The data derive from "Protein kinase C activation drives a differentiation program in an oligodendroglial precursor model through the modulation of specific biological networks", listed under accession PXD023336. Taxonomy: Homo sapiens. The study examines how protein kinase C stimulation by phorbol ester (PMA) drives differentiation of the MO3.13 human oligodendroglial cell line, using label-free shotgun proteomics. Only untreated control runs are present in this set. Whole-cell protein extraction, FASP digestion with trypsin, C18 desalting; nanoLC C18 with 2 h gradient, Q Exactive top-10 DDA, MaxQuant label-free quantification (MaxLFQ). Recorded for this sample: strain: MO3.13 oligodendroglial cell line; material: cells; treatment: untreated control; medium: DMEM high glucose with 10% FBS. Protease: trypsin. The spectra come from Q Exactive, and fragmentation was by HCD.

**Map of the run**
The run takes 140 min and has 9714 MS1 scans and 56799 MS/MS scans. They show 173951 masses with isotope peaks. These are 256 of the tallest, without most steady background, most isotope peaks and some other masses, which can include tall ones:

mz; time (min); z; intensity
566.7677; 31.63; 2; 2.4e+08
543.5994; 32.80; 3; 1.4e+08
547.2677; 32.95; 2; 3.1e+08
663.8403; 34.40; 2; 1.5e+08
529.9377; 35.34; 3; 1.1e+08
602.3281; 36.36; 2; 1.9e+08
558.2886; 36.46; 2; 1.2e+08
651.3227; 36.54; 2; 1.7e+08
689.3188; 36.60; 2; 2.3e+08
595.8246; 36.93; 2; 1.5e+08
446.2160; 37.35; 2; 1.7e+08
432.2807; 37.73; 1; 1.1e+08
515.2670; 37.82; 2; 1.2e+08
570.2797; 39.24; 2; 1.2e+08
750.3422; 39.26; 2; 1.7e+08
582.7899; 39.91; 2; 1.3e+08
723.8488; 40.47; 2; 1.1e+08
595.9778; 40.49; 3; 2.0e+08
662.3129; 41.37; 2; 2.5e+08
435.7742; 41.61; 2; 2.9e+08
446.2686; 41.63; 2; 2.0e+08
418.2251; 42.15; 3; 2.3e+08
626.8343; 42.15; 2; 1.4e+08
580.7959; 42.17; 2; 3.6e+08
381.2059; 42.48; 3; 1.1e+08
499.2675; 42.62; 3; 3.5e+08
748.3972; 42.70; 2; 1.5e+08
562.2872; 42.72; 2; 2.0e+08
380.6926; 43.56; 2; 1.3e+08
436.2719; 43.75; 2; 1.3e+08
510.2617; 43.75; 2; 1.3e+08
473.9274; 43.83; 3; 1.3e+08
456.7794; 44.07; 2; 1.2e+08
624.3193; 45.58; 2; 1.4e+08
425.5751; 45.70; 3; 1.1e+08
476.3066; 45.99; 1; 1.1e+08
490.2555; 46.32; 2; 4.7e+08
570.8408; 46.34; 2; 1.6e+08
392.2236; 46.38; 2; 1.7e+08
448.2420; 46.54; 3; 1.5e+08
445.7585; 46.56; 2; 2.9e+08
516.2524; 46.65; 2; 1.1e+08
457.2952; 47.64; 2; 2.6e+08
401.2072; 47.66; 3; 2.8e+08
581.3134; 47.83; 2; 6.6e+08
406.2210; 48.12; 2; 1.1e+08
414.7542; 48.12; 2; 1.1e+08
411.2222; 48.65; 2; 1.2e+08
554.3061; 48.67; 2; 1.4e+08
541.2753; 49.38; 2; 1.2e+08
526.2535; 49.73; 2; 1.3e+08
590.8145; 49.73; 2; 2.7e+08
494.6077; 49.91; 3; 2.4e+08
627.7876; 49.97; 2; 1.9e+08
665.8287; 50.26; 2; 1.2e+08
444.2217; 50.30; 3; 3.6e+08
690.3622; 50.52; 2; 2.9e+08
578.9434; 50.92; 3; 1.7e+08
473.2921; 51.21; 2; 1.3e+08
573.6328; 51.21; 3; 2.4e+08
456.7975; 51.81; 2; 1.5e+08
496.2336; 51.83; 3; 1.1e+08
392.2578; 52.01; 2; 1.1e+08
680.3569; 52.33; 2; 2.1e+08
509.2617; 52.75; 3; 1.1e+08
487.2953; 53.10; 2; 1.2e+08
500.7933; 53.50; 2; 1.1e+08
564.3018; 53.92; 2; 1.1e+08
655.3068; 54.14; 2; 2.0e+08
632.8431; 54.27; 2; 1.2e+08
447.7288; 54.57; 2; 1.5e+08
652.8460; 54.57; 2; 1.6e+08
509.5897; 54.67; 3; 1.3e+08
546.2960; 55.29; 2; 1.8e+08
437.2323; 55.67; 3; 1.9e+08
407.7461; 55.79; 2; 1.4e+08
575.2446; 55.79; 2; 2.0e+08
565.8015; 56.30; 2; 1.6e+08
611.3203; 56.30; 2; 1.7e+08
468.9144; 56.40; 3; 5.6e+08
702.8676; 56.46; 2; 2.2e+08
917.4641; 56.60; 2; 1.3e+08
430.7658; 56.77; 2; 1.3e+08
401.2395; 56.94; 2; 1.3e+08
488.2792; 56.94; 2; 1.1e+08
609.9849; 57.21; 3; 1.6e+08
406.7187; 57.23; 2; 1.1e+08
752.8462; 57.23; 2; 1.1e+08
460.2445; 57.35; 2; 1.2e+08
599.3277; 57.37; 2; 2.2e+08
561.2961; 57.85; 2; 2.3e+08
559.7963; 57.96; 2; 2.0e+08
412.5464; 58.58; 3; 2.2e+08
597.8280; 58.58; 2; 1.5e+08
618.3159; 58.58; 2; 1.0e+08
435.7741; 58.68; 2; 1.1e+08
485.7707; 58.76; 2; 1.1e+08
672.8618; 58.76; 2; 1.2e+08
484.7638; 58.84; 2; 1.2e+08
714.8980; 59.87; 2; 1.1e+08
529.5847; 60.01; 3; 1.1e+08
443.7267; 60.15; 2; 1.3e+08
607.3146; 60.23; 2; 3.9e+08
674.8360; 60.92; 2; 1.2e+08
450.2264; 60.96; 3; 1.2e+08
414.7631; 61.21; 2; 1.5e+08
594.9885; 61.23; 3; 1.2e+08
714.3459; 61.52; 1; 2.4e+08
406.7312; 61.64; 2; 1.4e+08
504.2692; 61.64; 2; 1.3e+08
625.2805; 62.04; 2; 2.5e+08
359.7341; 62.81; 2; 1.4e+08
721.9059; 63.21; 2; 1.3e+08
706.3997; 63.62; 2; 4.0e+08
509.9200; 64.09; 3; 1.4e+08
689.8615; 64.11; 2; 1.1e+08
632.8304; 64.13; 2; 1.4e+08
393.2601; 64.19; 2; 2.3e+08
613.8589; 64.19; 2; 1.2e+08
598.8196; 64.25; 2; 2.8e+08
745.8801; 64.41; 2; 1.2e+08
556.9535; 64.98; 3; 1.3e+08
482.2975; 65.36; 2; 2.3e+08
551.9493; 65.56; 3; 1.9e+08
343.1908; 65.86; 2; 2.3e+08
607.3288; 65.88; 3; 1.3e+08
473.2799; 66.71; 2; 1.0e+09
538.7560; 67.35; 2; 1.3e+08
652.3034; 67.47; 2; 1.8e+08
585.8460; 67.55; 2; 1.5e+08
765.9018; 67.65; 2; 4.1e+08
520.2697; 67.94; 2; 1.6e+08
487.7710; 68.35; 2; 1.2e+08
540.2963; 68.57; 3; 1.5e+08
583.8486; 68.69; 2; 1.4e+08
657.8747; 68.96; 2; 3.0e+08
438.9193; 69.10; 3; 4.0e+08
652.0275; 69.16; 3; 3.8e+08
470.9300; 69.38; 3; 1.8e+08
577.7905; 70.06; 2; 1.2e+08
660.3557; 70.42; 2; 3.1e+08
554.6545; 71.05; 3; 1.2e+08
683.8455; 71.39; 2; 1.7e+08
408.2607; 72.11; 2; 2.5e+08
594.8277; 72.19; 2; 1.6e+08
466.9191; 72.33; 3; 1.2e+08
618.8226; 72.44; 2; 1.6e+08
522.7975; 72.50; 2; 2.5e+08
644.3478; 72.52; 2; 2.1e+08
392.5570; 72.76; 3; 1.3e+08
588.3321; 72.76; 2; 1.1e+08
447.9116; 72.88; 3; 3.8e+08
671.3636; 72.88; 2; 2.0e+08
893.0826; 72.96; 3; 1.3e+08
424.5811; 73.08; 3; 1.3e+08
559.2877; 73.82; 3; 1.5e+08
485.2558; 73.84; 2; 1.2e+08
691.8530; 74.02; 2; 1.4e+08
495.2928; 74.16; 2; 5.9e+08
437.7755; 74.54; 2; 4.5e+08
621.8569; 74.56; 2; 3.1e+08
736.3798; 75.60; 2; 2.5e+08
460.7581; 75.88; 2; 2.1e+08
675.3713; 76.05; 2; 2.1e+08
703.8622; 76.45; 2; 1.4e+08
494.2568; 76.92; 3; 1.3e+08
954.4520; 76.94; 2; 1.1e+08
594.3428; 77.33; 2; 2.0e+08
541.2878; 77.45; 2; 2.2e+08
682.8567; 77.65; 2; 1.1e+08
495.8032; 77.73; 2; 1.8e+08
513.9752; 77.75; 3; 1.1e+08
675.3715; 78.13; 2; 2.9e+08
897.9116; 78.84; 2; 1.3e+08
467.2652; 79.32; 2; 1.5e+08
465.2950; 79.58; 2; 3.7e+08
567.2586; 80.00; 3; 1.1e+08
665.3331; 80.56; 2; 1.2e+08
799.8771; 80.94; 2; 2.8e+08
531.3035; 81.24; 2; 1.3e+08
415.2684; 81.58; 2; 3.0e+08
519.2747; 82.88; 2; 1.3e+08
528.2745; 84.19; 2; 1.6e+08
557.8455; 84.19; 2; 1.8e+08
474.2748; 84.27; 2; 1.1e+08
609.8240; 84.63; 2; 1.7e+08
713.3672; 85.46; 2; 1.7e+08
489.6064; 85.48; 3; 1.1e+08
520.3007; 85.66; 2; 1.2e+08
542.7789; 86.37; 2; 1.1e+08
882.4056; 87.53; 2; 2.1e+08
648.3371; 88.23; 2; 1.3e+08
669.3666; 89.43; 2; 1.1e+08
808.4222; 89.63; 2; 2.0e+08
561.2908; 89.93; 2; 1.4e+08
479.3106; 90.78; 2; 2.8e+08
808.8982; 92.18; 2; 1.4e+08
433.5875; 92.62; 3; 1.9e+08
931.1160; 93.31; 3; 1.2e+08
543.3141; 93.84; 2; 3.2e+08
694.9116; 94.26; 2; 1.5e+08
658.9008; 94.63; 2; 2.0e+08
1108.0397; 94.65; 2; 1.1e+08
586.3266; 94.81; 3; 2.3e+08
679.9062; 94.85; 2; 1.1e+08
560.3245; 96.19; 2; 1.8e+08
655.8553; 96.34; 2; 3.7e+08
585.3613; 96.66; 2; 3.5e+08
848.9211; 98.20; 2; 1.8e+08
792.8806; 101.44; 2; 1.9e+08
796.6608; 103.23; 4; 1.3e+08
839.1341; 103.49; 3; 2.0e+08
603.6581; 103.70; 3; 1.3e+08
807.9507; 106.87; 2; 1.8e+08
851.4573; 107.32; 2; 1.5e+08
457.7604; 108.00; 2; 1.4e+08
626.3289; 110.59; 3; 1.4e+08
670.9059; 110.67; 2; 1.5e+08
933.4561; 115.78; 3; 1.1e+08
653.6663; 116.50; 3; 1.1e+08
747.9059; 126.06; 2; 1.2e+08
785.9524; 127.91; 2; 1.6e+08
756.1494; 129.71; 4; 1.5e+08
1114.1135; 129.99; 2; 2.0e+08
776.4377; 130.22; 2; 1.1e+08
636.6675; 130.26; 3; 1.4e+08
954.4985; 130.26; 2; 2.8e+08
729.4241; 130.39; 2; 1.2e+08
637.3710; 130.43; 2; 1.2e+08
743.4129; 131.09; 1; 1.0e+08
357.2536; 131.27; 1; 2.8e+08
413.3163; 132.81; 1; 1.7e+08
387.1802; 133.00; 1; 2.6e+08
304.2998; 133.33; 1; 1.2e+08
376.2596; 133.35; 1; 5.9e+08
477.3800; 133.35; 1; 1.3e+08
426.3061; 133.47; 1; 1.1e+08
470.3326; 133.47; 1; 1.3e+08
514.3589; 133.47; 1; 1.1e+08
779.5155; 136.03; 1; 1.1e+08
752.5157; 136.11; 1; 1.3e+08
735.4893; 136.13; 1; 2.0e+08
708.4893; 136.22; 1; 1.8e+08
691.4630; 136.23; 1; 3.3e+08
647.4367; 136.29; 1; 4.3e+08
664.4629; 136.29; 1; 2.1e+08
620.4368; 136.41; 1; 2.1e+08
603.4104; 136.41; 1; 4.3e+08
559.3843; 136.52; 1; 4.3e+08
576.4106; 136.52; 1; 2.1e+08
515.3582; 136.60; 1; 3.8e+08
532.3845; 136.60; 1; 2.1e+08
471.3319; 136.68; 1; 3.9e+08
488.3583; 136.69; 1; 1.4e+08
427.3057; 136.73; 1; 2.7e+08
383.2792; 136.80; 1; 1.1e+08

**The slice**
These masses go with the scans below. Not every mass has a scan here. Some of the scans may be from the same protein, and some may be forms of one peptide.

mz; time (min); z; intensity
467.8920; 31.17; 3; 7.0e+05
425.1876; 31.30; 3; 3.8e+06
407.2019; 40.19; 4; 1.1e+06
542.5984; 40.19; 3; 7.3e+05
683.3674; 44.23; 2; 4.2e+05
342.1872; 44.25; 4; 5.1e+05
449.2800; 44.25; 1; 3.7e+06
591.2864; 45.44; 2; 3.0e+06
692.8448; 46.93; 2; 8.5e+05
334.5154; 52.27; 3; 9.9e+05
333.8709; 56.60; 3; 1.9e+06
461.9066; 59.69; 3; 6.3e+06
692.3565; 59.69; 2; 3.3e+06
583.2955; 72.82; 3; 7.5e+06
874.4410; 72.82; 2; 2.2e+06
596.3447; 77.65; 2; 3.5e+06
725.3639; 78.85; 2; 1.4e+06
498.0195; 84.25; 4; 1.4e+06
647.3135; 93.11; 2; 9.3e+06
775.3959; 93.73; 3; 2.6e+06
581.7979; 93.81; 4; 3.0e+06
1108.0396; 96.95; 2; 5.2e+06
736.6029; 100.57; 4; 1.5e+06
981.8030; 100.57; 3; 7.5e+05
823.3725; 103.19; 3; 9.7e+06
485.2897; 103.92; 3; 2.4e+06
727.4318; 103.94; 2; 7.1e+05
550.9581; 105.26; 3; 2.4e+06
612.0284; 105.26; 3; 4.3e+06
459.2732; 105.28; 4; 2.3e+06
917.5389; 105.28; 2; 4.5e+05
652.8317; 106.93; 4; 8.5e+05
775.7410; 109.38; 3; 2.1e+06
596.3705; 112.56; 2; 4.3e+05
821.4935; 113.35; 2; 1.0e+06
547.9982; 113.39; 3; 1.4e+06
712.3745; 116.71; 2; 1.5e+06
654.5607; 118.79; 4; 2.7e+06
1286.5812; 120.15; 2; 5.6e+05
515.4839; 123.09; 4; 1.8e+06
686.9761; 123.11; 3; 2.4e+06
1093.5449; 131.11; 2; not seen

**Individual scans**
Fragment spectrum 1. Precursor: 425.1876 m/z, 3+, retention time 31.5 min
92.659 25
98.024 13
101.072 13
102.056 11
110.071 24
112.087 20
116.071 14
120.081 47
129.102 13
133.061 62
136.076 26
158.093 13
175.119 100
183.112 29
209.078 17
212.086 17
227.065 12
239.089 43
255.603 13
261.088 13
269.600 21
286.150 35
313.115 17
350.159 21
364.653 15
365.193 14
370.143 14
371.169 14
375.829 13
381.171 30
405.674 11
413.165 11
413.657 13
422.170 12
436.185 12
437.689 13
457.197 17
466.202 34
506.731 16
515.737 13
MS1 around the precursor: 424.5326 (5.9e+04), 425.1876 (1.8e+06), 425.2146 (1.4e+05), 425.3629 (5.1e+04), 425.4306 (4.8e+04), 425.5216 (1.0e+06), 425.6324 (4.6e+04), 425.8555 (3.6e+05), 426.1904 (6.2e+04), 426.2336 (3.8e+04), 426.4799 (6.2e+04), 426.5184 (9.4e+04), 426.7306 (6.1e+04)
Peptide matches:
1. DQVANSAFVER with a calcium ion in place of two protons (+37.947 Da); the site is not settled, 25%
Identified fragments: y1 (175.12), Imm-F (120.08), y8^2 (466.20), Imm-R-NH3 (112.09), y8-H2O^2 (457.20), y3-H2O^2 (212.09), y9-H2O^2 (506.73), y6-H2O^2 (364.65), Imm-Q (101.07), y1-NH3 (158.09), y9^2 (515.74), y7-NH3^2 (422.17), b2-NH3 (227.07)

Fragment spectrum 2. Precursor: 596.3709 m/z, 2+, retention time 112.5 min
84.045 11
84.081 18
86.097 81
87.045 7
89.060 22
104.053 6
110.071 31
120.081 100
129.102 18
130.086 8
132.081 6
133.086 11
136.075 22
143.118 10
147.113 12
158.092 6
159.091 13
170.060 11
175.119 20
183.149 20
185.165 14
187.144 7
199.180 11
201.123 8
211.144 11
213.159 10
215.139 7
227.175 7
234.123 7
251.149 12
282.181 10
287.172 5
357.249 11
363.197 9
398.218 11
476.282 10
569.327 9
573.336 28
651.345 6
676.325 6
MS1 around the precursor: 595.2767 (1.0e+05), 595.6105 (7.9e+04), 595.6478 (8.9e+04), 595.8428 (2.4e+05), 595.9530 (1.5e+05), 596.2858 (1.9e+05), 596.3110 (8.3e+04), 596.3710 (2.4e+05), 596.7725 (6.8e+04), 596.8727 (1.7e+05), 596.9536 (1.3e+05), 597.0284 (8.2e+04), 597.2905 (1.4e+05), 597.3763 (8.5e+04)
Peptide matches:
1. VLSLPLPDPLK, 90%
Identified fragments: Imm-L/I (86.10), y1-H2O (129.10), Imm-K-NH3 (84.08), a2 (185.17), y1 (147.11), y3 (357.25), b3-H2O (282.18), b2 (213.16), y5 (569.33), y1-NH3 (130.09)

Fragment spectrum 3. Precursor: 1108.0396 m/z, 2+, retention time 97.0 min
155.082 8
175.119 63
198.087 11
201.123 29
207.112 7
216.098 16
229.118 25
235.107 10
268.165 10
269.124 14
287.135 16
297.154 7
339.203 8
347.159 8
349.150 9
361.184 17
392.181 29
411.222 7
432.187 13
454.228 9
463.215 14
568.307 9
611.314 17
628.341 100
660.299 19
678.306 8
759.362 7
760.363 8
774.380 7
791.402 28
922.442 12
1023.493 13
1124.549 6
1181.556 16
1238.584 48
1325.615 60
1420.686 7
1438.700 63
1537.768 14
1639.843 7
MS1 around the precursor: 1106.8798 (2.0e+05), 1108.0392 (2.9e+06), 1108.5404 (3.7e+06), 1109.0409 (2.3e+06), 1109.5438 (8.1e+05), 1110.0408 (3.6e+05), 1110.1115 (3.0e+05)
Peptide matches:
1. DLYANTVLSGGTTMYPGIADR, 99%
Identified fragments: y6 (628.34), y1 (175.12), y14 (1438.70), y13 (1325.62), y12 (1238.58), a2 (201.12), b3 (392.18), y7 (791.40), b2 (229.12), b6-H2O (660.30), y6-NH3 (611.31), y3 (361.18), y11 (1181.56), NT internal (216.10), ANT internal (287.14), ANT-H2O internal (269.12), b4 (463.22), y15 (1537.77), y9 (1023.49), y8 (922.44), NT-H2O internal (198.09), YA internal (235.11), PGI internal (268.17), PGIAD internal (454.23), YAN internal (349.15), PGIA internal (339.20), PG internal (155.08), b6 (678.31), YA-CO internal (207.11), b7-H2O (759.36), y14-H2O (1420.69), y7-NH3 (774.38), y10 (1124.55)

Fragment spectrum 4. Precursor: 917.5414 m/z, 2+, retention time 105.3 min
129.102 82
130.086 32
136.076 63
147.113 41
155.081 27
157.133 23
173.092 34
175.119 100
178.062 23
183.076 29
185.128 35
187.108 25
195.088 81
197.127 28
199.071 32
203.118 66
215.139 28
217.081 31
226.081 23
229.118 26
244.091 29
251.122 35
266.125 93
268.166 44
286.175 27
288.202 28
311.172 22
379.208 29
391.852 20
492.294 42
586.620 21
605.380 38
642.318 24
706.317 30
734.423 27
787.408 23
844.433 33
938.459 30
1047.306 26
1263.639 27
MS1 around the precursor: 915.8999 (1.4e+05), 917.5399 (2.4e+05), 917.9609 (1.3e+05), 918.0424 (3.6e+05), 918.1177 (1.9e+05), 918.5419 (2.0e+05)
Peptide matches:
1. GHALLILRPEELGFLR, 99%
Identified fragments: y1 (175.12), b3 (266.13), b2 (195.09), b5 (492.29), b6 (605.38), b4 (379.21), y2 (288.20), y6 (734.42)

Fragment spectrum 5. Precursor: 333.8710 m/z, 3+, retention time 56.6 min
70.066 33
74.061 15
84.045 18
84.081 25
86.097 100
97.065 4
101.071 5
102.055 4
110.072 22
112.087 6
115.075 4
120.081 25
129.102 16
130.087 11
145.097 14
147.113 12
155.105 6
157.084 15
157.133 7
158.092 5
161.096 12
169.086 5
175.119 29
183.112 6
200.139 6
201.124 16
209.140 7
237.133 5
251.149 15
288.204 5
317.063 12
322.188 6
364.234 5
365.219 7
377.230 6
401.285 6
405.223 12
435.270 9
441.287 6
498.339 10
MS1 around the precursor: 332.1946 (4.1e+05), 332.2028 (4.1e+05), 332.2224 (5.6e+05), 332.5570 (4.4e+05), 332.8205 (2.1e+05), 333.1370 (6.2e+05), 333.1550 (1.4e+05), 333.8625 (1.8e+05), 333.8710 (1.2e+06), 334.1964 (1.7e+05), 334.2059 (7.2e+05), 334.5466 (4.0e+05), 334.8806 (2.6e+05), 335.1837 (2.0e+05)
Peptide matches:
1. TALLHVFAK, 80%
Identified fragments: Imm-L/I (86.10), Imm-F (120.08), Imm-K-NH3 (84.08), Imm-H (110.07), y1-H2O (129.10), y2-NH3 (201.12), LH internal (251.15), y1^2 (74.06), a2 (145.10), y1 (147.11), y1-NH3 (130.09), ALLH internal (435.27), y3 (365.22), HV-CO internal (209.14), y2-H2O (200.14), y3^2 (183.11), LLH internal (364.23), HV internal (237.13)

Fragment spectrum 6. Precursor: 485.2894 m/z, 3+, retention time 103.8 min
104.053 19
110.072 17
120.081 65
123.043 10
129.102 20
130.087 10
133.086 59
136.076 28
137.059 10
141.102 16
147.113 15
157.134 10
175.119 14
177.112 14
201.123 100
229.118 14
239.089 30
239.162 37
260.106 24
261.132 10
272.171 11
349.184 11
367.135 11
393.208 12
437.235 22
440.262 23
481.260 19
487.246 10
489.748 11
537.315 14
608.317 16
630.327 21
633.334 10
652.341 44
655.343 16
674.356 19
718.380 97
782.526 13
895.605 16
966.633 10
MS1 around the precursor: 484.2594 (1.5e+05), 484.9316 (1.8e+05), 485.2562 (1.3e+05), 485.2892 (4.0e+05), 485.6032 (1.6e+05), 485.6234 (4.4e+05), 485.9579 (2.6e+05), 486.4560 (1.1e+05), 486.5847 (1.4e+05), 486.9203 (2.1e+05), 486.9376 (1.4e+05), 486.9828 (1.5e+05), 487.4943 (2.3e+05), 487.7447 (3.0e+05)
Peptide matches:
1. DIMQALLVRPLGK, 90%
Identified fragments: a2 (201.12), y1-H2O (129.10), Imm-M (104.05), y8 (895.61), y1 (147.11), b2 (229.12), y7 (782.53), y1-NH3 (130.09), y9 (966.63)

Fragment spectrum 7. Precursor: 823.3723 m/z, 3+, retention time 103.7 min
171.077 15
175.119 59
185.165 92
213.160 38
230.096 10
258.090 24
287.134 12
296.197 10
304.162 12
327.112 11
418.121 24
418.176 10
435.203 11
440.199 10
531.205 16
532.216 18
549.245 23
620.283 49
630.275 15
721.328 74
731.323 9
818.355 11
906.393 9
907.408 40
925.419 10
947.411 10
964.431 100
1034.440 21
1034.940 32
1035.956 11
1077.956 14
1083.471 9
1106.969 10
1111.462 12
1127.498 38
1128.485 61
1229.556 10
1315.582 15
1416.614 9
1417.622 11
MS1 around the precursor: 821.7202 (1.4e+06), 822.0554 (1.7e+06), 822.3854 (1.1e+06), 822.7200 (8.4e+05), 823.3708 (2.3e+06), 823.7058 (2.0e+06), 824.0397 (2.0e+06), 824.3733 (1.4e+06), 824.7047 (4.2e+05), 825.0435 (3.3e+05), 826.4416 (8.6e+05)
Peptide matches: no confident match

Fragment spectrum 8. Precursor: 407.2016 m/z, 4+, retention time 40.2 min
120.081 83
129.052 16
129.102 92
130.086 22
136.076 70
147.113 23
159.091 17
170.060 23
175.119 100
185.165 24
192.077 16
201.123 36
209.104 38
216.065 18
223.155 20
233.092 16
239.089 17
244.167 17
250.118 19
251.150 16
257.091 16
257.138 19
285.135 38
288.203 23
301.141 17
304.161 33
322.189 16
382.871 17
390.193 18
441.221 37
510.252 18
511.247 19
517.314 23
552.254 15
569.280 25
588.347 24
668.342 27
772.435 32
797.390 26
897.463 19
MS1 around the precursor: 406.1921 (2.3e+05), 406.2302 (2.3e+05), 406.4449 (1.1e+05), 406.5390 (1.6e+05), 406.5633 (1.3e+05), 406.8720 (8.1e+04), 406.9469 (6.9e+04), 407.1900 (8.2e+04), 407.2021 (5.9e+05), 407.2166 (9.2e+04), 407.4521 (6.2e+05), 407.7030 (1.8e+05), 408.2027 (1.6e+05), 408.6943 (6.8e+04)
Peptide matches:
1. NYMAHLVEVQHER, 99%
Identified fragments: y1 (175.12), Imm-Y (136.08), y3 (441.22), y2 (304.16), y5 (668.34), y6 (797.39), y4 (569.28), a2 (250.12), y6-H2O^2 (390.19), y9^3 (382.87), AHL internal (322.19), y4-NH3 (552.25)

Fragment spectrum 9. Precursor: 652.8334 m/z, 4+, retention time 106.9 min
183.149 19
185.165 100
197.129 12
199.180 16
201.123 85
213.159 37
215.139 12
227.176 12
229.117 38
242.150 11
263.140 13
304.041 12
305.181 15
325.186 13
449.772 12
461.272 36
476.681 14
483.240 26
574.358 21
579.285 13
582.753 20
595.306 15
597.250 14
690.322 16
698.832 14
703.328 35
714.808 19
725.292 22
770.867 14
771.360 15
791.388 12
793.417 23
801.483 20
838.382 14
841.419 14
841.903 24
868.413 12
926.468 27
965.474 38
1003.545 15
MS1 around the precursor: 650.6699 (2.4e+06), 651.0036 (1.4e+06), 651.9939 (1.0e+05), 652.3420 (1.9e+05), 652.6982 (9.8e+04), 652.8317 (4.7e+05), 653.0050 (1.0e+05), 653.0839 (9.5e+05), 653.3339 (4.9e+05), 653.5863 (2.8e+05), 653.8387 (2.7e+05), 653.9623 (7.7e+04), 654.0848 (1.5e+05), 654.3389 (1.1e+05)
Peptide matches:
1. LDEVAASQLTFPAVTLC[Carbamidomethyl]NLNEFR, 45%
Identified fragments: a2 (201.12), b2 (229.12), y14^2 (841.42)

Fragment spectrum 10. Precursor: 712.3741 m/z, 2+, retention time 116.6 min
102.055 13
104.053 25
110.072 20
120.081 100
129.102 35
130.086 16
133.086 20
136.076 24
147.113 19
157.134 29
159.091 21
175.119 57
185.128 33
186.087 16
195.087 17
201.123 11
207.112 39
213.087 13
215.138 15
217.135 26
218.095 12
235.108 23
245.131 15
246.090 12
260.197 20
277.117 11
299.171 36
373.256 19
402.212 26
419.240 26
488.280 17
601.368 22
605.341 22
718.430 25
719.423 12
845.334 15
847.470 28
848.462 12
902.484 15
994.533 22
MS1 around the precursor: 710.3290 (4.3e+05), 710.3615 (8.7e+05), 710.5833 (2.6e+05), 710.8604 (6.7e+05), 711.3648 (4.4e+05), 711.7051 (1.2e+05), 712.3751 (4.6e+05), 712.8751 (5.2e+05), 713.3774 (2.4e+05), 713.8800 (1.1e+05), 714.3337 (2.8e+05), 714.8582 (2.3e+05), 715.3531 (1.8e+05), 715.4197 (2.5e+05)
Peptide matches:
1. IANMFELSVPFR, 99%
Identified fragments: Imm-F (120.08), y1 (175.12), b3 (299.17), b2 (185.13), a2 (157.13), y7 (847.47), y3 (419.24), y3-NH3 (402.21), PF-CO internal (217.14), y6 (718.43), Imm-M (104.05), y5 (605.34), y8 (994.53), AN internal (186.09), PF internal (245.13), Imm-E (102.06), NM-CO internal (218.10), NM internal (246.09), FE internal (277.12), LS internal (201.12)

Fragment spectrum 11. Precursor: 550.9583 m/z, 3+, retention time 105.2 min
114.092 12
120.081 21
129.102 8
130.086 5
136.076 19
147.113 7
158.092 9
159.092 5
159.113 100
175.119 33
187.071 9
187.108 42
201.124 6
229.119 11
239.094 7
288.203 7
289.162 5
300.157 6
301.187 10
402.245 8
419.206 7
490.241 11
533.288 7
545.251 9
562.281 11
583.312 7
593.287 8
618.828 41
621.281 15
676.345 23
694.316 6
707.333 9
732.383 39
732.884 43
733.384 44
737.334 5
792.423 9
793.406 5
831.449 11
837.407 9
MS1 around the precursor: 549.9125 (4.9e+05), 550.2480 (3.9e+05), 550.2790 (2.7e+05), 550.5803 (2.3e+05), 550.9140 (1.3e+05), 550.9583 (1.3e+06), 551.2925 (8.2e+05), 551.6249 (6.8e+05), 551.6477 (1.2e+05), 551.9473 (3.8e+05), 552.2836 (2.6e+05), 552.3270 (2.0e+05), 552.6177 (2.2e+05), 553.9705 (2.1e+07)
Peptide matches: no peptide assigned

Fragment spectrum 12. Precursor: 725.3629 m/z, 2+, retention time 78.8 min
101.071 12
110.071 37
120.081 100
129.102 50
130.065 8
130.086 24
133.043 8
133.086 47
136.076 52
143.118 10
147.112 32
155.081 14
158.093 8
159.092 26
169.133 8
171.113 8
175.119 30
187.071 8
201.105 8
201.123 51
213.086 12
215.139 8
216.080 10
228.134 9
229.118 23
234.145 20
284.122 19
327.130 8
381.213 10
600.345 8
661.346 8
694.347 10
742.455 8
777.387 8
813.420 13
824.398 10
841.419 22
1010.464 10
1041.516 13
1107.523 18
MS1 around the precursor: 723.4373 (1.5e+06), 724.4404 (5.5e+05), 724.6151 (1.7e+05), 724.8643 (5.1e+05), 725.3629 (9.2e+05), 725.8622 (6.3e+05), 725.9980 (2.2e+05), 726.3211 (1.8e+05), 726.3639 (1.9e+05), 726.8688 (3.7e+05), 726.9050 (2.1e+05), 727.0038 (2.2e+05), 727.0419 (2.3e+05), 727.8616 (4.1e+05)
Peptide matches:
1. RTYSVSFPMFSK, 90%
Identified fragments: Imm-F (120.08), Imm-Y (136.08), y1-H2O (129.10), y1 (147.11), y1-NH3 (130.09), b7 (841.42), y2 (234.15), a7 (813.42), b6 (694.35), y3 (381.21), b7-NH3 (824.40)

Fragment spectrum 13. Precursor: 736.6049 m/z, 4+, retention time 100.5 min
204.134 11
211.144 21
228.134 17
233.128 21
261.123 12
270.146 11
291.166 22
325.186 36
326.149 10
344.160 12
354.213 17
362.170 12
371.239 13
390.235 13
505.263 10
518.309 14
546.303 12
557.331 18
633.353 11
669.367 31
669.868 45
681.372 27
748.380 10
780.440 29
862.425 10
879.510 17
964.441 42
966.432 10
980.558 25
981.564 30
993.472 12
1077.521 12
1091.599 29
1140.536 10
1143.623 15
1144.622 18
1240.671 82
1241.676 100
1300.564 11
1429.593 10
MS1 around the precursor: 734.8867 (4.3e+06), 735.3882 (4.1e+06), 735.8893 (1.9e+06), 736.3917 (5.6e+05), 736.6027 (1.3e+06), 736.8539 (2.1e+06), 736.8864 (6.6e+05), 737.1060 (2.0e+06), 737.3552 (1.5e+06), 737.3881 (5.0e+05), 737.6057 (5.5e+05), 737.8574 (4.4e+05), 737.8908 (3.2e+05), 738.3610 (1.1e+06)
Peptide matches:
1. KLMSSNSTDLPLNIEC[Carbamidomethyl]FMNDKDVSGK, 99%
Identified fragments: b9 (964.44), PLN internal (325.19), y3 (291.17), y4 (390.24), y9 (993.47), b10 (1077.52), y11 (1300.56), y2 (204.13), y6 (633.35), y5 (505.26), y8 (862.43), y10 (1140.54)

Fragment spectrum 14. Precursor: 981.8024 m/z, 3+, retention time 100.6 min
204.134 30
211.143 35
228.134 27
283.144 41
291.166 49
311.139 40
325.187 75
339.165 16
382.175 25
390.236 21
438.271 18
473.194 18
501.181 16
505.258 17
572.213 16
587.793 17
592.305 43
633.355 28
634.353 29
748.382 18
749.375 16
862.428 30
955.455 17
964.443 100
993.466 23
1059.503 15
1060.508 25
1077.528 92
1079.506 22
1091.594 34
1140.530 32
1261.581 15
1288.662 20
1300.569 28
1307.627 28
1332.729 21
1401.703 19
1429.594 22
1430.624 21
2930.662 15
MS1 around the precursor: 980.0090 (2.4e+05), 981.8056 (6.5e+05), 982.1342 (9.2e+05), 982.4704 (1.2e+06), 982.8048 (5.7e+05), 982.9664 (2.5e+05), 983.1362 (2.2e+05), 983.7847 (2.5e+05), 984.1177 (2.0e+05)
The same neutral mass as scan 13, in a different charge state and at about the same time. Shared peaks include that scan's y3, y4, y5, y6, y8, y9, y10 and y11.
Peptide matches:
1. KLMSSNSTDLPLNIEC[Carbamidomethyl]FMNDKDVSGK, 99%
Identified fragments: b9 (964.44), b10 (1077.53), PLN internal (325.19), y3 (291.17), LP internal (211.14), y10 (1140.53), y8 (862.43), y2 (204.13), y11 (1300.57), y6 (633.36), LN internal (228.13), b10-NH3 (1060.51), y9 (993.47), y12 (1429.59), y4 (390.24), b13 (1401.70), LPLN internal (438.27), y7 (748.38), y5 (505.26), b11^2 (587.79), b14-NH3^2 (749.38), b10-H2O (1059.50)

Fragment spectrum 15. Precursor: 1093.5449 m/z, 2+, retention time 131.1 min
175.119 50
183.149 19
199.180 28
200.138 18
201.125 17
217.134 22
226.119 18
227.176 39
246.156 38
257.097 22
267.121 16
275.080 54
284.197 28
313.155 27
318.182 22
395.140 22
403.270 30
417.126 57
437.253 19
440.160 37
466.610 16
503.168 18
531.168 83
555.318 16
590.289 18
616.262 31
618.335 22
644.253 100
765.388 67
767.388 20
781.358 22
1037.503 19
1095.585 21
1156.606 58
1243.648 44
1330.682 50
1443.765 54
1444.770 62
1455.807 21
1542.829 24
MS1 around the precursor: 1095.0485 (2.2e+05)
Peptide matches:
1. C[Pyro-carbamidomethyl]LC[Carbamidomethyl]NLVLSSPVAQMLAAEAR, 75%
Identified fragments: b5 (644.25), b4 (531.17), y14 isotope (1444.77), y11 (1156.61), b3 (417.13), y14 (1443.77), C[Carbamidomethyl]N internal (275.08), y13 (1330.68), y1 (175.12), y12 (1243.65), y2 (246.16), a5 (616.26), y15 (1542.83), b2 (257.10), LS internal (201.13)

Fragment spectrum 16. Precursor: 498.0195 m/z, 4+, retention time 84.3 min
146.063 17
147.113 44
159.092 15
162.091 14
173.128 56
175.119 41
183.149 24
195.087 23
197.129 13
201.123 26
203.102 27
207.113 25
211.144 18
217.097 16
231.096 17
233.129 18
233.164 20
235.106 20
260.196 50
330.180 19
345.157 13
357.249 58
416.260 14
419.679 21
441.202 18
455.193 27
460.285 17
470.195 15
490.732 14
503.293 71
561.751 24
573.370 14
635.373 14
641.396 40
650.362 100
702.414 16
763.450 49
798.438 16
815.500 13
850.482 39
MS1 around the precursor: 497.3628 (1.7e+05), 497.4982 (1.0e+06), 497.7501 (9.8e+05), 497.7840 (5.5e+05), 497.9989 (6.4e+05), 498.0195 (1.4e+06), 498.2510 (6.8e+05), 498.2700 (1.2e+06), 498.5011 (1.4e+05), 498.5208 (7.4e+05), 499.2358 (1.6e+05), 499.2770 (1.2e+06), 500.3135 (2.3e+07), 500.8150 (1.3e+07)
Peptide matches:
1. TEEFHGHAVNLLGNLPLK, 90%
Identified fragments: y3 (357.25), y2 (260.20), y1 (147.11), y6 (641.40), a2 (203.10), b8^2 (455.19), b10^2 (561.75), b7^2 (419.68), b2 (231.10)

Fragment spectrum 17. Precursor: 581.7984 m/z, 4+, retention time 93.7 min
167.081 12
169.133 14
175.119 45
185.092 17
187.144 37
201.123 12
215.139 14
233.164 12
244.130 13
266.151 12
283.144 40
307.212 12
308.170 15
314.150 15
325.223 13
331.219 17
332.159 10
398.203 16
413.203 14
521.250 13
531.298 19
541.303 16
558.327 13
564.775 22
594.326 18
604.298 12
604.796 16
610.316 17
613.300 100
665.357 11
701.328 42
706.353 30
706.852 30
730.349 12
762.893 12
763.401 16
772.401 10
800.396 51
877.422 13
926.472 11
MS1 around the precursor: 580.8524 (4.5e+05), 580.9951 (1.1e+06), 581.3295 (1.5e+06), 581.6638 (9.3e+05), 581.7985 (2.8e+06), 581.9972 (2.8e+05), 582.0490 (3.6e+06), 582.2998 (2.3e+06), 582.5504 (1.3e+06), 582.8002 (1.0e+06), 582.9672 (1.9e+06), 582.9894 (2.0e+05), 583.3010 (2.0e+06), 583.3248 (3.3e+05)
Peptide matches:
1. KPVTDC[Carbamidomethyl]VISVPSFFTDAERR, 99%
Identified fragments: y10^2 (613.30), b7 (800.40), y1 (175.12), b6 (701.33), y12^2 isotope (706.85), y12^2 (706.35), y9^2 (564.78), y4 (531.30), y2 (331.22), PS internal (185.09), y10-H2O^2 isotope (604.80), b5 (541.30), y13^2 isotope (763.40), PSF-H2O internal (314.15), PVTD internal (413.20), b3 (325.22), y7-NH3 (877.42), PS-H2O internal (167.08), y10-H2O^2 (604.30), y6-NH3 (730.35), y13^2 (762.89), VT internal (201.12), b3-H2O (307.21), y4^2 (266.15), PSF internal (332.16), a7 (772.40)

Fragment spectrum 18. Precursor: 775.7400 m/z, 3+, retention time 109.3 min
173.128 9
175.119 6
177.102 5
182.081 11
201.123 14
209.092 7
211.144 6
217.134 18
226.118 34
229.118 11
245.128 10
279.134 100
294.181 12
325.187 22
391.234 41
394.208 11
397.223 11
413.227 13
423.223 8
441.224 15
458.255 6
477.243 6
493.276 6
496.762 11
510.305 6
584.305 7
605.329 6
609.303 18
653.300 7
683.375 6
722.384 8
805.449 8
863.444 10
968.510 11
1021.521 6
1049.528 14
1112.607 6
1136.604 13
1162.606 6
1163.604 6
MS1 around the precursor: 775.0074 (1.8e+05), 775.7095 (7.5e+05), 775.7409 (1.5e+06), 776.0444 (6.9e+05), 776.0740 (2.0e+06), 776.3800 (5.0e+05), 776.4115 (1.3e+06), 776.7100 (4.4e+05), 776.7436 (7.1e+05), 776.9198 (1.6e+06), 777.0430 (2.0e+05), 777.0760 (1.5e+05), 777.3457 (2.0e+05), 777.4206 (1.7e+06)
Peptide matches:
1. NLLYIYPQSLNFANRQGSAR, 60%
Identified fragments: y18^2 (1049.53), b16^2 (968.51), y1 (175.12)

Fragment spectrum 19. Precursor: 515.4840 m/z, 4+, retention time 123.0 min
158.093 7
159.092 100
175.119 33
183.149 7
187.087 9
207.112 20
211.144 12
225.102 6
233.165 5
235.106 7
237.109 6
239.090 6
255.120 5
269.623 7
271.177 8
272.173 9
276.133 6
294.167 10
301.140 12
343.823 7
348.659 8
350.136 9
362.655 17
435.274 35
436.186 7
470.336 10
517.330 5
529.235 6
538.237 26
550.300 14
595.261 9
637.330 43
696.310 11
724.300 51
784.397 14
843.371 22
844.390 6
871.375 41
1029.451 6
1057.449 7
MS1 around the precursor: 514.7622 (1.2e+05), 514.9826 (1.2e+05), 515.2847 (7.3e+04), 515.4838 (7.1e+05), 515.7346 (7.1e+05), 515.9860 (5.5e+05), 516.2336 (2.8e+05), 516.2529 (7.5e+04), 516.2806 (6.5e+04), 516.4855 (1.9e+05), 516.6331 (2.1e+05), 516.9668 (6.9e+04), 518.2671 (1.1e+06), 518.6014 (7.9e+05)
Peptide matches:
1. RHEDGEFWMSFSDFLR, 99%
Identified fragments: Imm-W (159.09), b6 (724.30), y5 (637.33), b7 (871.38), y3 (435.27), y1 (175.12), b4 (538.24), a7 (843.37), SF-CO internal (207.11), b6^2 (362.66), y6 (784.40), y4 (550.30), a6 (696.31), b2 (294.17), b5 (595.26), FSD internal (350.14), y2-NH3 (271.18), b7^2 (436.19), SF internal (235.11), b4^2 (269.62), b8 (1057.45), y1-NH3 (158.09), a8 (1029.45), b8^2 (529.24)

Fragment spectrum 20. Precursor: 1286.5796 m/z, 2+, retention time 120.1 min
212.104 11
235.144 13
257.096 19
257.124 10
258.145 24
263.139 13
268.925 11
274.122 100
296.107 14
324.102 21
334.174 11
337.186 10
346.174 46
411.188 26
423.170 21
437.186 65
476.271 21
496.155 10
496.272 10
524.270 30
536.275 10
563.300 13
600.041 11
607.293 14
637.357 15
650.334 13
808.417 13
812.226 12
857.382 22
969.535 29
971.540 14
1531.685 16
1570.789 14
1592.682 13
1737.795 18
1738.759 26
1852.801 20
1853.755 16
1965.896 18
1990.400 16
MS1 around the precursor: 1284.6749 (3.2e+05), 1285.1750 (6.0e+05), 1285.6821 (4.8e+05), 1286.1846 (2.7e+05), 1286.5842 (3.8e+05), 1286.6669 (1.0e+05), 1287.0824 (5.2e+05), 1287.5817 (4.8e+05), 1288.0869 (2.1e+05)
Peptide matches:
1. LC[Carbamidomethyl]YVALDFEQEMATAASSSSLEK with a sodium ion in place of a proton (+21.982 Da) (unlocalised), 40%
Identified fragments: b2 (274.12), b3 (437.19), y2-H2O (258.15), y4 (476.27), C[Carbamidomethyl]Y internal (324.10), C[Carbamidomethyl]YV internal (423.17), y17 (1852.80), y18 (1965.90), y16 (1737.80), b5 (607.29), C[Carbamidomethyl]Y-CO internal (296.11), y5 (563.30), YV internal (263.14), y6 (650.33), b13 (1592.68), y8 (808.42), YV-CO internal (235.14), YVA internal (334.17)

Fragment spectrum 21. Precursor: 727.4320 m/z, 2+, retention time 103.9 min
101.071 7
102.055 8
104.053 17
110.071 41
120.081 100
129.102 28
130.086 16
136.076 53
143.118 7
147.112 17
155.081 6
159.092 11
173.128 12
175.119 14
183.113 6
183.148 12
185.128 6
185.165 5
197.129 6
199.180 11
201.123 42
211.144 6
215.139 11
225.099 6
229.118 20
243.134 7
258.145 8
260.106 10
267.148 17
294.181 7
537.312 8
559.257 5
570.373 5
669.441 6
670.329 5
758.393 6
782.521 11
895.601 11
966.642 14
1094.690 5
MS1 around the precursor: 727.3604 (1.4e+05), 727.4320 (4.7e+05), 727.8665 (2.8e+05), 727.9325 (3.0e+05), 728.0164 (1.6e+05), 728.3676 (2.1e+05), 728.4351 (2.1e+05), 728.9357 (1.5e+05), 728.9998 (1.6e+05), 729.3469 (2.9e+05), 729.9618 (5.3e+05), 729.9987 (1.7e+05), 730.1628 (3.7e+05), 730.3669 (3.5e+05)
Same neutral mass as scan 6, at another charge and at about the same time. Shared peaks include that scan's b2, y1, y7, y8 and y9.
Peptide matches:
1. DIMQALLVRPLGK, 99%
Identified fragments: a2 (201.12), y1-H2O (129.10), b2 (229.12), Imm-M (104.05), y1 (147.11), y1-NH3 (130.09), y9 (966.64), y7 (782.52), y8 (895.60), Imm-Q (101.07), y6 (669.44), y10 (1094.69), y5 (570.37), b5 (559.26)

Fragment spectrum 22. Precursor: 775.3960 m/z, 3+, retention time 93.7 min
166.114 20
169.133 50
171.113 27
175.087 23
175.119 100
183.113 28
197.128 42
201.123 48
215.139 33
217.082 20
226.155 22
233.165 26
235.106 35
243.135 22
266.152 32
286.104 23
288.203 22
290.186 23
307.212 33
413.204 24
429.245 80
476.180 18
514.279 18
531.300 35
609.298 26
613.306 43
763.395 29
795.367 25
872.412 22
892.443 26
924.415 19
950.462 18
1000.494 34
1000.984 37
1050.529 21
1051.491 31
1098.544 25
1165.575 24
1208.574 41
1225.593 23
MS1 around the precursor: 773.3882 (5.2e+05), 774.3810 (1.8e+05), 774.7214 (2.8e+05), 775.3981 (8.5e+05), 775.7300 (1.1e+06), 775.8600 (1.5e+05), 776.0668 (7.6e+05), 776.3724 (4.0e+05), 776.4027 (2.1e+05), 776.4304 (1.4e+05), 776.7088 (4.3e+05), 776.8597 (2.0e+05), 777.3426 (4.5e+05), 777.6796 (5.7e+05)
Same neutral mass as scan 17, in a different charge state and at about the same time. The peaks in common include that scan's y1, y4, y4^2 and y10^2.
Peptide matches:
1. KPVTDC[Carbamidomethyl]VISVPSFFTDAERR, 90%
Identified fragments: y1 (175.12), y10^2 (613.31), y10-NH3 (1208.57), y4 (531.30), b3-H2O (307.21), y4^2 (266.15), y15^2 (892.44), y19^2 (1098.54), PVTD internal (413.20), y10 (1225.59), b2 (226.16), y2^2 (166.11), VTDC[Carbamidomethyl] internal (476.18), y4-NH3 (514.28)

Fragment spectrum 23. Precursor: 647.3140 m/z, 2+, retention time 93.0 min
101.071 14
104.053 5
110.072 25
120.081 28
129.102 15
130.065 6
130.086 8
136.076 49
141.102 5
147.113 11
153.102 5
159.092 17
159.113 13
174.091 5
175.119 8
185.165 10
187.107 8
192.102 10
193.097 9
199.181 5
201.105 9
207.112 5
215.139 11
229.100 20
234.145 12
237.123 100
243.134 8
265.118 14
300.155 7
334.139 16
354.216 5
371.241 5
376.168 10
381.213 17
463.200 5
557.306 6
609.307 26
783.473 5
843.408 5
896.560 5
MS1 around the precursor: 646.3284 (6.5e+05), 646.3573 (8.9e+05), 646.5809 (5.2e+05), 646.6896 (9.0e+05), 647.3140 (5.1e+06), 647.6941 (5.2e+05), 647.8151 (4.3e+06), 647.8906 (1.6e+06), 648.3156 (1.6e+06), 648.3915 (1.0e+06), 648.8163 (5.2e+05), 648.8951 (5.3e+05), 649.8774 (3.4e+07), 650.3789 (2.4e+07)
Against scan 12, the neutral mass is about 156.10 Da lighter. The peaks in common include scan 12's y1, y2 and y3.
Peptide matches:
1. TYSVSFPMFSK, 99%
Identified fragments: a2 (237.12), Imm-Y (136.08), Imm-F (120.08), y5 (609.31), PM internal (229.10), y3 (381.21), b3-H2O (334.14), y1-H2O (129.10), b2 (265.12), SV-CO internal (159.11), y2 (234.15), y1 (147.11), FPM internal (376.17), PM-CO internal (201.11), SV internal (187.11), y1-NH3 (130.09), SFPM internal (463.20), Imm-M (104.05), y7 (843.41)

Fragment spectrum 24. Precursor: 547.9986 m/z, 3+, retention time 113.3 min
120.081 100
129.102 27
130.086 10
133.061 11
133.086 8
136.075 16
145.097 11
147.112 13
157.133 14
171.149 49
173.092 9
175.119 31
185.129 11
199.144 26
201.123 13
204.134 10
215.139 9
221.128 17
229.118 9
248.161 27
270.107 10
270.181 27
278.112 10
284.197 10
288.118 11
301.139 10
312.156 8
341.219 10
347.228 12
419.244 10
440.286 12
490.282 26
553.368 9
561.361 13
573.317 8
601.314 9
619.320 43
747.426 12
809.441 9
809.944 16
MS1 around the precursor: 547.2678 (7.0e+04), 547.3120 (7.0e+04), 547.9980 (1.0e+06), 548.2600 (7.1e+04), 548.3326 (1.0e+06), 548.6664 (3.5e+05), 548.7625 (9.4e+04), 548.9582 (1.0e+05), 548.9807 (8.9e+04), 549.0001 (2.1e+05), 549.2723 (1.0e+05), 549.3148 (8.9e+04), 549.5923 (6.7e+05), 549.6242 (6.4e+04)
Peptide matches:
1. VVALIGVATAADTLVTK, 99%
Identified fragments: a2 (171.15), y1-H2O (129.10), b3 (270.18), y2 (248.16), b2 (199.14), y1 (147.11), y5 (561.36), y7 (747.43), y3 (347.23), ADT internal (288.12), y1-NH3 (130.09), VAL internal (284.20), ADT-H2O internal (270.11), IGVA internal (341.22), b6 (553.37)

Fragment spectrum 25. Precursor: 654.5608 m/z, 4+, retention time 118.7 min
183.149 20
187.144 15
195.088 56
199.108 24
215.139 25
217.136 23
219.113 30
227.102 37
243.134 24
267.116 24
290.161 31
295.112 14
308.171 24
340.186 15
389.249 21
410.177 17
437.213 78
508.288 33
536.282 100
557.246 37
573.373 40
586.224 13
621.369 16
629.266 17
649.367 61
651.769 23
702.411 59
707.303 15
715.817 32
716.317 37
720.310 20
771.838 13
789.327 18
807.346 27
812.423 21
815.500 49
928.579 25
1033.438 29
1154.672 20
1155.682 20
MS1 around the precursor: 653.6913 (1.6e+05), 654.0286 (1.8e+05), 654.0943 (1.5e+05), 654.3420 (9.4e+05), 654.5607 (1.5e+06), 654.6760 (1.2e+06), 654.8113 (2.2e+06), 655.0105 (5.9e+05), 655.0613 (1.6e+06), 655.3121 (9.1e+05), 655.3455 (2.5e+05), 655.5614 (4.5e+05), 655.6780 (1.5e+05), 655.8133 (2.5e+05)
Peptide matches:
1. HGLEVIYMIEPIDEYC[Carbamidomethyl]VQQLK with a calcium ion in place of two protons (+37.947 Da) (unlocalised), 40%
Identified fragments: b5 (536.28), b4 (437.21), b6 (649.37), b2 (195.09), y11^2 isotope (716.32), a5 (508.29), y11^2 (715.82), b3-H2O (290.16), b4^2 (219.11), b3 (308.17), b7 (812.42), a6 (621.37), y11-NH3^2 (707.30), IEP internal (340.19)

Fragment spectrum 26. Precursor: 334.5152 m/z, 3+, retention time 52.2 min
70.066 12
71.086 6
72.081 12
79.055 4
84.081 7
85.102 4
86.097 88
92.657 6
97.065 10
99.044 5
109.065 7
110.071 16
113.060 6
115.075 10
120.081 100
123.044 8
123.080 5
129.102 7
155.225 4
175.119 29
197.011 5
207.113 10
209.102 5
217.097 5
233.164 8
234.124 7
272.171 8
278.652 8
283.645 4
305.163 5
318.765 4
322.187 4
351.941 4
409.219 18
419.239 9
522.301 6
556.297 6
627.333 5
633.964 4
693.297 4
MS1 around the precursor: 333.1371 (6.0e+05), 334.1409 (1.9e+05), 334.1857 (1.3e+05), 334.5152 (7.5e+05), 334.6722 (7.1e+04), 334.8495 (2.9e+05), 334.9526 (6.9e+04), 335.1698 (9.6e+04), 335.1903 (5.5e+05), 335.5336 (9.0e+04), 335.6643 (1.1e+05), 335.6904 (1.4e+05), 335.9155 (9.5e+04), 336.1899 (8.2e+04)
Peptide matches:
1. INFAHFPR, 99%
Identified fragments: Imm-F (120.08), Imm-L/I (86.10), y1 (175.12), Imm-H (110.07), Imm-P (70.07), y3 (419.24), y2 (272.17), y4^2 (278.65), y4 (556.30), AH internal (209.10), y5 (627.33)

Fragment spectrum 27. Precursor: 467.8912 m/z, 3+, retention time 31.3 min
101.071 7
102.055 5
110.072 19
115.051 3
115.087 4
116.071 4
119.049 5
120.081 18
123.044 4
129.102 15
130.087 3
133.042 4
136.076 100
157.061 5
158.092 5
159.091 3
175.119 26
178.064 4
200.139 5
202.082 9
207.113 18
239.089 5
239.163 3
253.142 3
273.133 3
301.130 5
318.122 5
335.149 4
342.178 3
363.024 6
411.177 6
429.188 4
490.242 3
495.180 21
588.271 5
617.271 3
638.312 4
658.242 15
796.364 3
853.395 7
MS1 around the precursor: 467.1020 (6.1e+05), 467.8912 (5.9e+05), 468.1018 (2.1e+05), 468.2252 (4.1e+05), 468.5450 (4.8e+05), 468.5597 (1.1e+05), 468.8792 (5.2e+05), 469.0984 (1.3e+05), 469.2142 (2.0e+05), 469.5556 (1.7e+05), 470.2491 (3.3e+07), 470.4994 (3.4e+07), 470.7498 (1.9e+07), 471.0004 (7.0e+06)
Peptide matches:
1. AYSNLGSAYHYR, 65%
Identified fragments: Imm-Y (136.08), y1 (175.12), Imm-H (110.07), a2 (207.11), SN internal (202.08), y7 (853.40), YH internal (301.13), y1-NH3 (158.09), b6-H2O (588.27), y4 (638.31), y6 (796.36), YH-CO internal (273.13)

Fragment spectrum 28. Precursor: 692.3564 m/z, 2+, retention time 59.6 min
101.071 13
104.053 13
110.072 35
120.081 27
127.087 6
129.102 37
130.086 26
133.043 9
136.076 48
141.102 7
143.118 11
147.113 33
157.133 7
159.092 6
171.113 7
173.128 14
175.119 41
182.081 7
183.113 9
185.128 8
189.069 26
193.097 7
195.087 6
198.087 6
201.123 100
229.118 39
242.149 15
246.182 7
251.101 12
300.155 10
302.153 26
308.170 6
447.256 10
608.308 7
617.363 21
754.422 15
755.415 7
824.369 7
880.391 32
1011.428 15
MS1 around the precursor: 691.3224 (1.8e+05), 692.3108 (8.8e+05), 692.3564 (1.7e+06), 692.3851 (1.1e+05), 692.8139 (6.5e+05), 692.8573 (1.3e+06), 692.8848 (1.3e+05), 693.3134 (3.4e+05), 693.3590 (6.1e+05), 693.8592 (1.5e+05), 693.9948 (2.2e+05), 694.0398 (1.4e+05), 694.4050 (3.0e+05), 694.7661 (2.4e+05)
Peptide matches:
1. DLAGC[Carbamidomethyl]IHGLSNVK, 99%
Identified fragments: a2 (201.12), b2 (229.12), y1-H2O (129.10), Imm-H (110.07), y1 (147.11), y1-NH3 (130.09), y6 (617.36), LAG internal (242.15), y7 (754.42), GL-CO internal (143.12), y4 (447.26), b3 (300.16), Imm-C(cam) (133.04), LA internal (185.13), GL internal (171.11), b8 (824.37), LA-CO internal (157.13), y2 (246.18), IHG internal (308.17), HG internal (195.09)

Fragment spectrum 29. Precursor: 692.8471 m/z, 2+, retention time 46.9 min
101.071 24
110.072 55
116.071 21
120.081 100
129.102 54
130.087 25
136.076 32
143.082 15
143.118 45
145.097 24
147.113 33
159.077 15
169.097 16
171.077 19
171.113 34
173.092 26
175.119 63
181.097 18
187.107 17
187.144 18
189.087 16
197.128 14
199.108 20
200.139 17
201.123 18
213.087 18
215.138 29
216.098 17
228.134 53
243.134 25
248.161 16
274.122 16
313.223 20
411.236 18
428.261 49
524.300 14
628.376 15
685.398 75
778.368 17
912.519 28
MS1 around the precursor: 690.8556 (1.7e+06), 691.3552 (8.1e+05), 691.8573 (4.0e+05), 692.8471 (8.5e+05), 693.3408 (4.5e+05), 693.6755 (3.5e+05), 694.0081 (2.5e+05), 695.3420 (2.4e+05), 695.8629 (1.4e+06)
Peptide matches:
1. LSPEQEGQLMPR, 50%
Identified fragments: y1 (175.12), Imm-Q (101.07), b2 (201.12)

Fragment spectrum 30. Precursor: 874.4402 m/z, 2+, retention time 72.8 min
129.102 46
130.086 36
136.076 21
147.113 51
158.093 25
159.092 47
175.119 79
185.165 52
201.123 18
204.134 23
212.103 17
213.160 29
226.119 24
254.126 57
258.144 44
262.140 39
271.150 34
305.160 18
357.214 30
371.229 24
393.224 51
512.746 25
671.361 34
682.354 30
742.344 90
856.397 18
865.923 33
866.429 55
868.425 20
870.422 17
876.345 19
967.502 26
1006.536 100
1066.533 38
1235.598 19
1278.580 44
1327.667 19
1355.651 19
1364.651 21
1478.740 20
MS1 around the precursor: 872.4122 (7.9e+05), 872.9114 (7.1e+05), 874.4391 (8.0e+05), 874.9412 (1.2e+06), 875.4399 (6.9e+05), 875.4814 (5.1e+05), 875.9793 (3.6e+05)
Peptide matches:
1. NRLENDGATALAEAFR, 90%
Identified fragments: y10 (1006.54), b6 (742.34), y1 (175.12), b2-NH3 (254.13), precursor-NH3^2 isotope (866.43), y3 (393.22), b2 (271.15), precursor-NH3^2 (865.92), ATAL internal (357.21), y1-NH3 (158.09), b10-H2O^2 (512.75), y13 (1364.65), b13 (1355.65), y12 (1235.60), y2-NH3 (305.16)

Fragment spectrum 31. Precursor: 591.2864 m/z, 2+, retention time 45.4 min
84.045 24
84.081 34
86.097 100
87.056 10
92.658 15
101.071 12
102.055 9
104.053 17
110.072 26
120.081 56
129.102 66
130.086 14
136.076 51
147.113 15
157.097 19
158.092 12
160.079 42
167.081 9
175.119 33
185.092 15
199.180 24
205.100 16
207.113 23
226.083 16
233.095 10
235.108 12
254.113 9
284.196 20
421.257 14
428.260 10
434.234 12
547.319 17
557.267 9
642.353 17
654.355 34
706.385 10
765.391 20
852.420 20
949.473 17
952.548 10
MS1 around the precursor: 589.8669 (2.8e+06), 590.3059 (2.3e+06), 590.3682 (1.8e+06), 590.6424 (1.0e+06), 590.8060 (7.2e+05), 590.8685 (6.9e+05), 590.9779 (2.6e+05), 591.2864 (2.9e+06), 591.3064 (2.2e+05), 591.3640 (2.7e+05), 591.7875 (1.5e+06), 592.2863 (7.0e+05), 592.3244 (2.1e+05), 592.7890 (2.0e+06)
Peptide matches:
1. MTPSSMLTTGR, 99%
Identified fragments: Imm-L/I (86.10), y1 (175.12), y7 (765.39), y8 (852.42), y5 (547.32), y9 (949.47), Imm-M (104.05), a2 (205.10), y4 (434.23), y1-NH3 (158.09), b2 (233.10)

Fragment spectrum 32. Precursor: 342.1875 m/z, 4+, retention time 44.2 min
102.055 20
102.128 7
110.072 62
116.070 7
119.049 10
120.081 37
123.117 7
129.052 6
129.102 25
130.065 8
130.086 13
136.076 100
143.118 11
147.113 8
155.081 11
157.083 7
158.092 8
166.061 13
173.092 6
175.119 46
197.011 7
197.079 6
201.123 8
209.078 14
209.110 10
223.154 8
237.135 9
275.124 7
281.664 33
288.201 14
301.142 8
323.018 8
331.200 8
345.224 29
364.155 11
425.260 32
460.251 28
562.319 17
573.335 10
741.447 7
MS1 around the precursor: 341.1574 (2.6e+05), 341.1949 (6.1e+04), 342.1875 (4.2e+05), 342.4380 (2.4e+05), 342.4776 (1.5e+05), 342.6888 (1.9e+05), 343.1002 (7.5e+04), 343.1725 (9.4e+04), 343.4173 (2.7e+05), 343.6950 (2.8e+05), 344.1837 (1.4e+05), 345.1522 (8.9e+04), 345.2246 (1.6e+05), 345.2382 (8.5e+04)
Peptide matches:
1. EAYVELVHHIR, 99%
Identified fragments: Imm-Y (136.08), Imm-H (110.07), y1 (175.12), y4^2 (281.66), y3 (425.26), a1 (102.06), y4 (562.32), y2 (288.20), b3 (364.16), VH internal (237.14), y5^2 (331.20), y1-NH3 (158.09), HH internal (275.12), a2 (173.09)

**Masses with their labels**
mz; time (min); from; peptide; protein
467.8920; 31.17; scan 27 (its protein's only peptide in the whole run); AYSNLGSAYHYR (uncertain); TTC28, if the peptide is right (rests on one peptide)
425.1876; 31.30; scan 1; DQVANSAFVER with a calcium ion in place of two protons (+37.947 Da); the site is not settled (only a guess); HSP90AA1, if the peptide is right
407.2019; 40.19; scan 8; NYMAHLVEVQHER; INTS1
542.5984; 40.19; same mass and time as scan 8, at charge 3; NYMAHLVEVQHER; INTS1
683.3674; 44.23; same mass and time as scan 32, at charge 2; EAYVELVHHIR; CDK5RAP1
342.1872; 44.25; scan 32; EAYVELVHHIR; CDK5RAP1
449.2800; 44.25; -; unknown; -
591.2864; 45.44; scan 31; MTPSSMLTTGR; DUSP12
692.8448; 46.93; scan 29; LSPEQEGQLMPR (only a guess); INTS1, if the peptide is right
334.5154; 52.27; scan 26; INFAHFPR; LRRTM4
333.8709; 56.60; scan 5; TALLHVFAK (uncertain); RND3, if the peptide is right
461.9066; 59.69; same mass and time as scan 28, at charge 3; DLAGC[Carbamidomethyl]IHGLSNVK; IDH2
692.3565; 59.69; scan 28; DLAGC[Carbamidomethyl]IHGLSNVK; IDH2
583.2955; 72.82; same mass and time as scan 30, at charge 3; NRLENDGATALAEAFR; RANGAP1
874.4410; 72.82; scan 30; NRLENDGATALAEAFR; RANGAP1
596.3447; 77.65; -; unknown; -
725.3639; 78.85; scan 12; RTYSVSFPMFSK; GPX7
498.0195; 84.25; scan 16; TEEFHGHAVNLLGNLPLK; RIC8A
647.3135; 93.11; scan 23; TYSVSFPMFSK; GPX7
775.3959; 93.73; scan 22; KPVTDC[Carbamidomethyl]VISVPSFFTDAERR; HSPH1
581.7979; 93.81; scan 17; KPVTDC[Carbamidomethyl]VISVPSFFTDAERR; HSPH1
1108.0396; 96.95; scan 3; DLYANTVLSGGTTMYPGIADR; ACTG1 (or a close relative)
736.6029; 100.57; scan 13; KLMSSNSTDLPLNIEC[Carbamidomethyl]FMNDKDVSGK; HSPH1
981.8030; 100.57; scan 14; KLMSSNSTDLPLNIEC[Carbamidomethyl]FMNDKDVSGK; HSPH1
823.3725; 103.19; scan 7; unknown; -
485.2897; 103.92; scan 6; DIMQALLVRPLGK; TERF2
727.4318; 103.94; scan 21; DIMQALLVRPLGK; TERF2
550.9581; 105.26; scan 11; unknown; -
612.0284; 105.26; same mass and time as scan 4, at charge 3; GHALLILRPEELGFLR; DDX18
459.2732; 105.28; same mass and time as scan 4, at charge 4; GHALLILRPEELGFLR; DDX18
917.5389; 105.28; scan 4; GHALLILRPEELGFLR; DDX18
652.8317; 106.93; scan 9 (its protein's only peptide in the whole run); LDEVAASQLTFPAVTLC[Carbamidomethyl]NLNEFR (only a guess); ASIC1, if the peptide is right (rests on one peptide)
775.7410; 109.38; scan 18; NLLYIYPQSLNFANRQGSAR (uncertain); DOCK7, if the peptide is right
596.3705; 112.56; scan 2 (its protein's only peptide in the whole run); VLSLPLPDPLK; PCMTD2 (rests on one peptide)
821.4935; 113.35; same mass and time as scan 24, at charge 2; VVALIGVATAADTLVTK; ABHD10
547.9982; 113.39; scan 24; VVALIGVATAADTLVTK; ABHD10
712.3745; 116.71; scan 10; IANMFELSVPFR; DOCK7
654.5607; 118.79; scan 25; HGLEVIYMIEPIDEYC[Carbamidomethyl]VQQLK + a calcium ion in place of two protons (+37.947 Da) (site open) (only a guess); HSP90AA1, if the peptide is right
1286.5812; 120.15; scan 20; LC[Carbamidomethyl]YVALDFEQEMATAASSSSLEK, carrying a sodium ion in place of a proton (+21.982 Da) at an undetermined site (only a guess); ACTG1 (or a close relative), if the peptide is right
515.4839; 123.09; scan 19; RHEDGEFWMSFSDFLR; CAPN2
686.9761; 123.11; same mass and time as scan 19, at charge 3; RHEDGEFWMSFSDFLR; CAPN2
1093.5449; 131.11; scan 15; C[Pyro-carbamidomethyl]LC[Carbamidomethyl]NLVLSSPVAQMLAAEAR (uncertain); RIC8A, if the peptide is right

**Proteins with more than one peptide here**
- Scans 12 and 23: 2 peptides of Glutathione peroxidase 7 (GPX7, Q96SL4). These scans cover residues 106-117 of its 187 residues.
- Scans 13, 14, 17 and 22: 2 peptides of Heat shock protein 105 kDa (HSPH1, Q92598). These scans cover residues 135-154 and 275-300 of its 858 residues.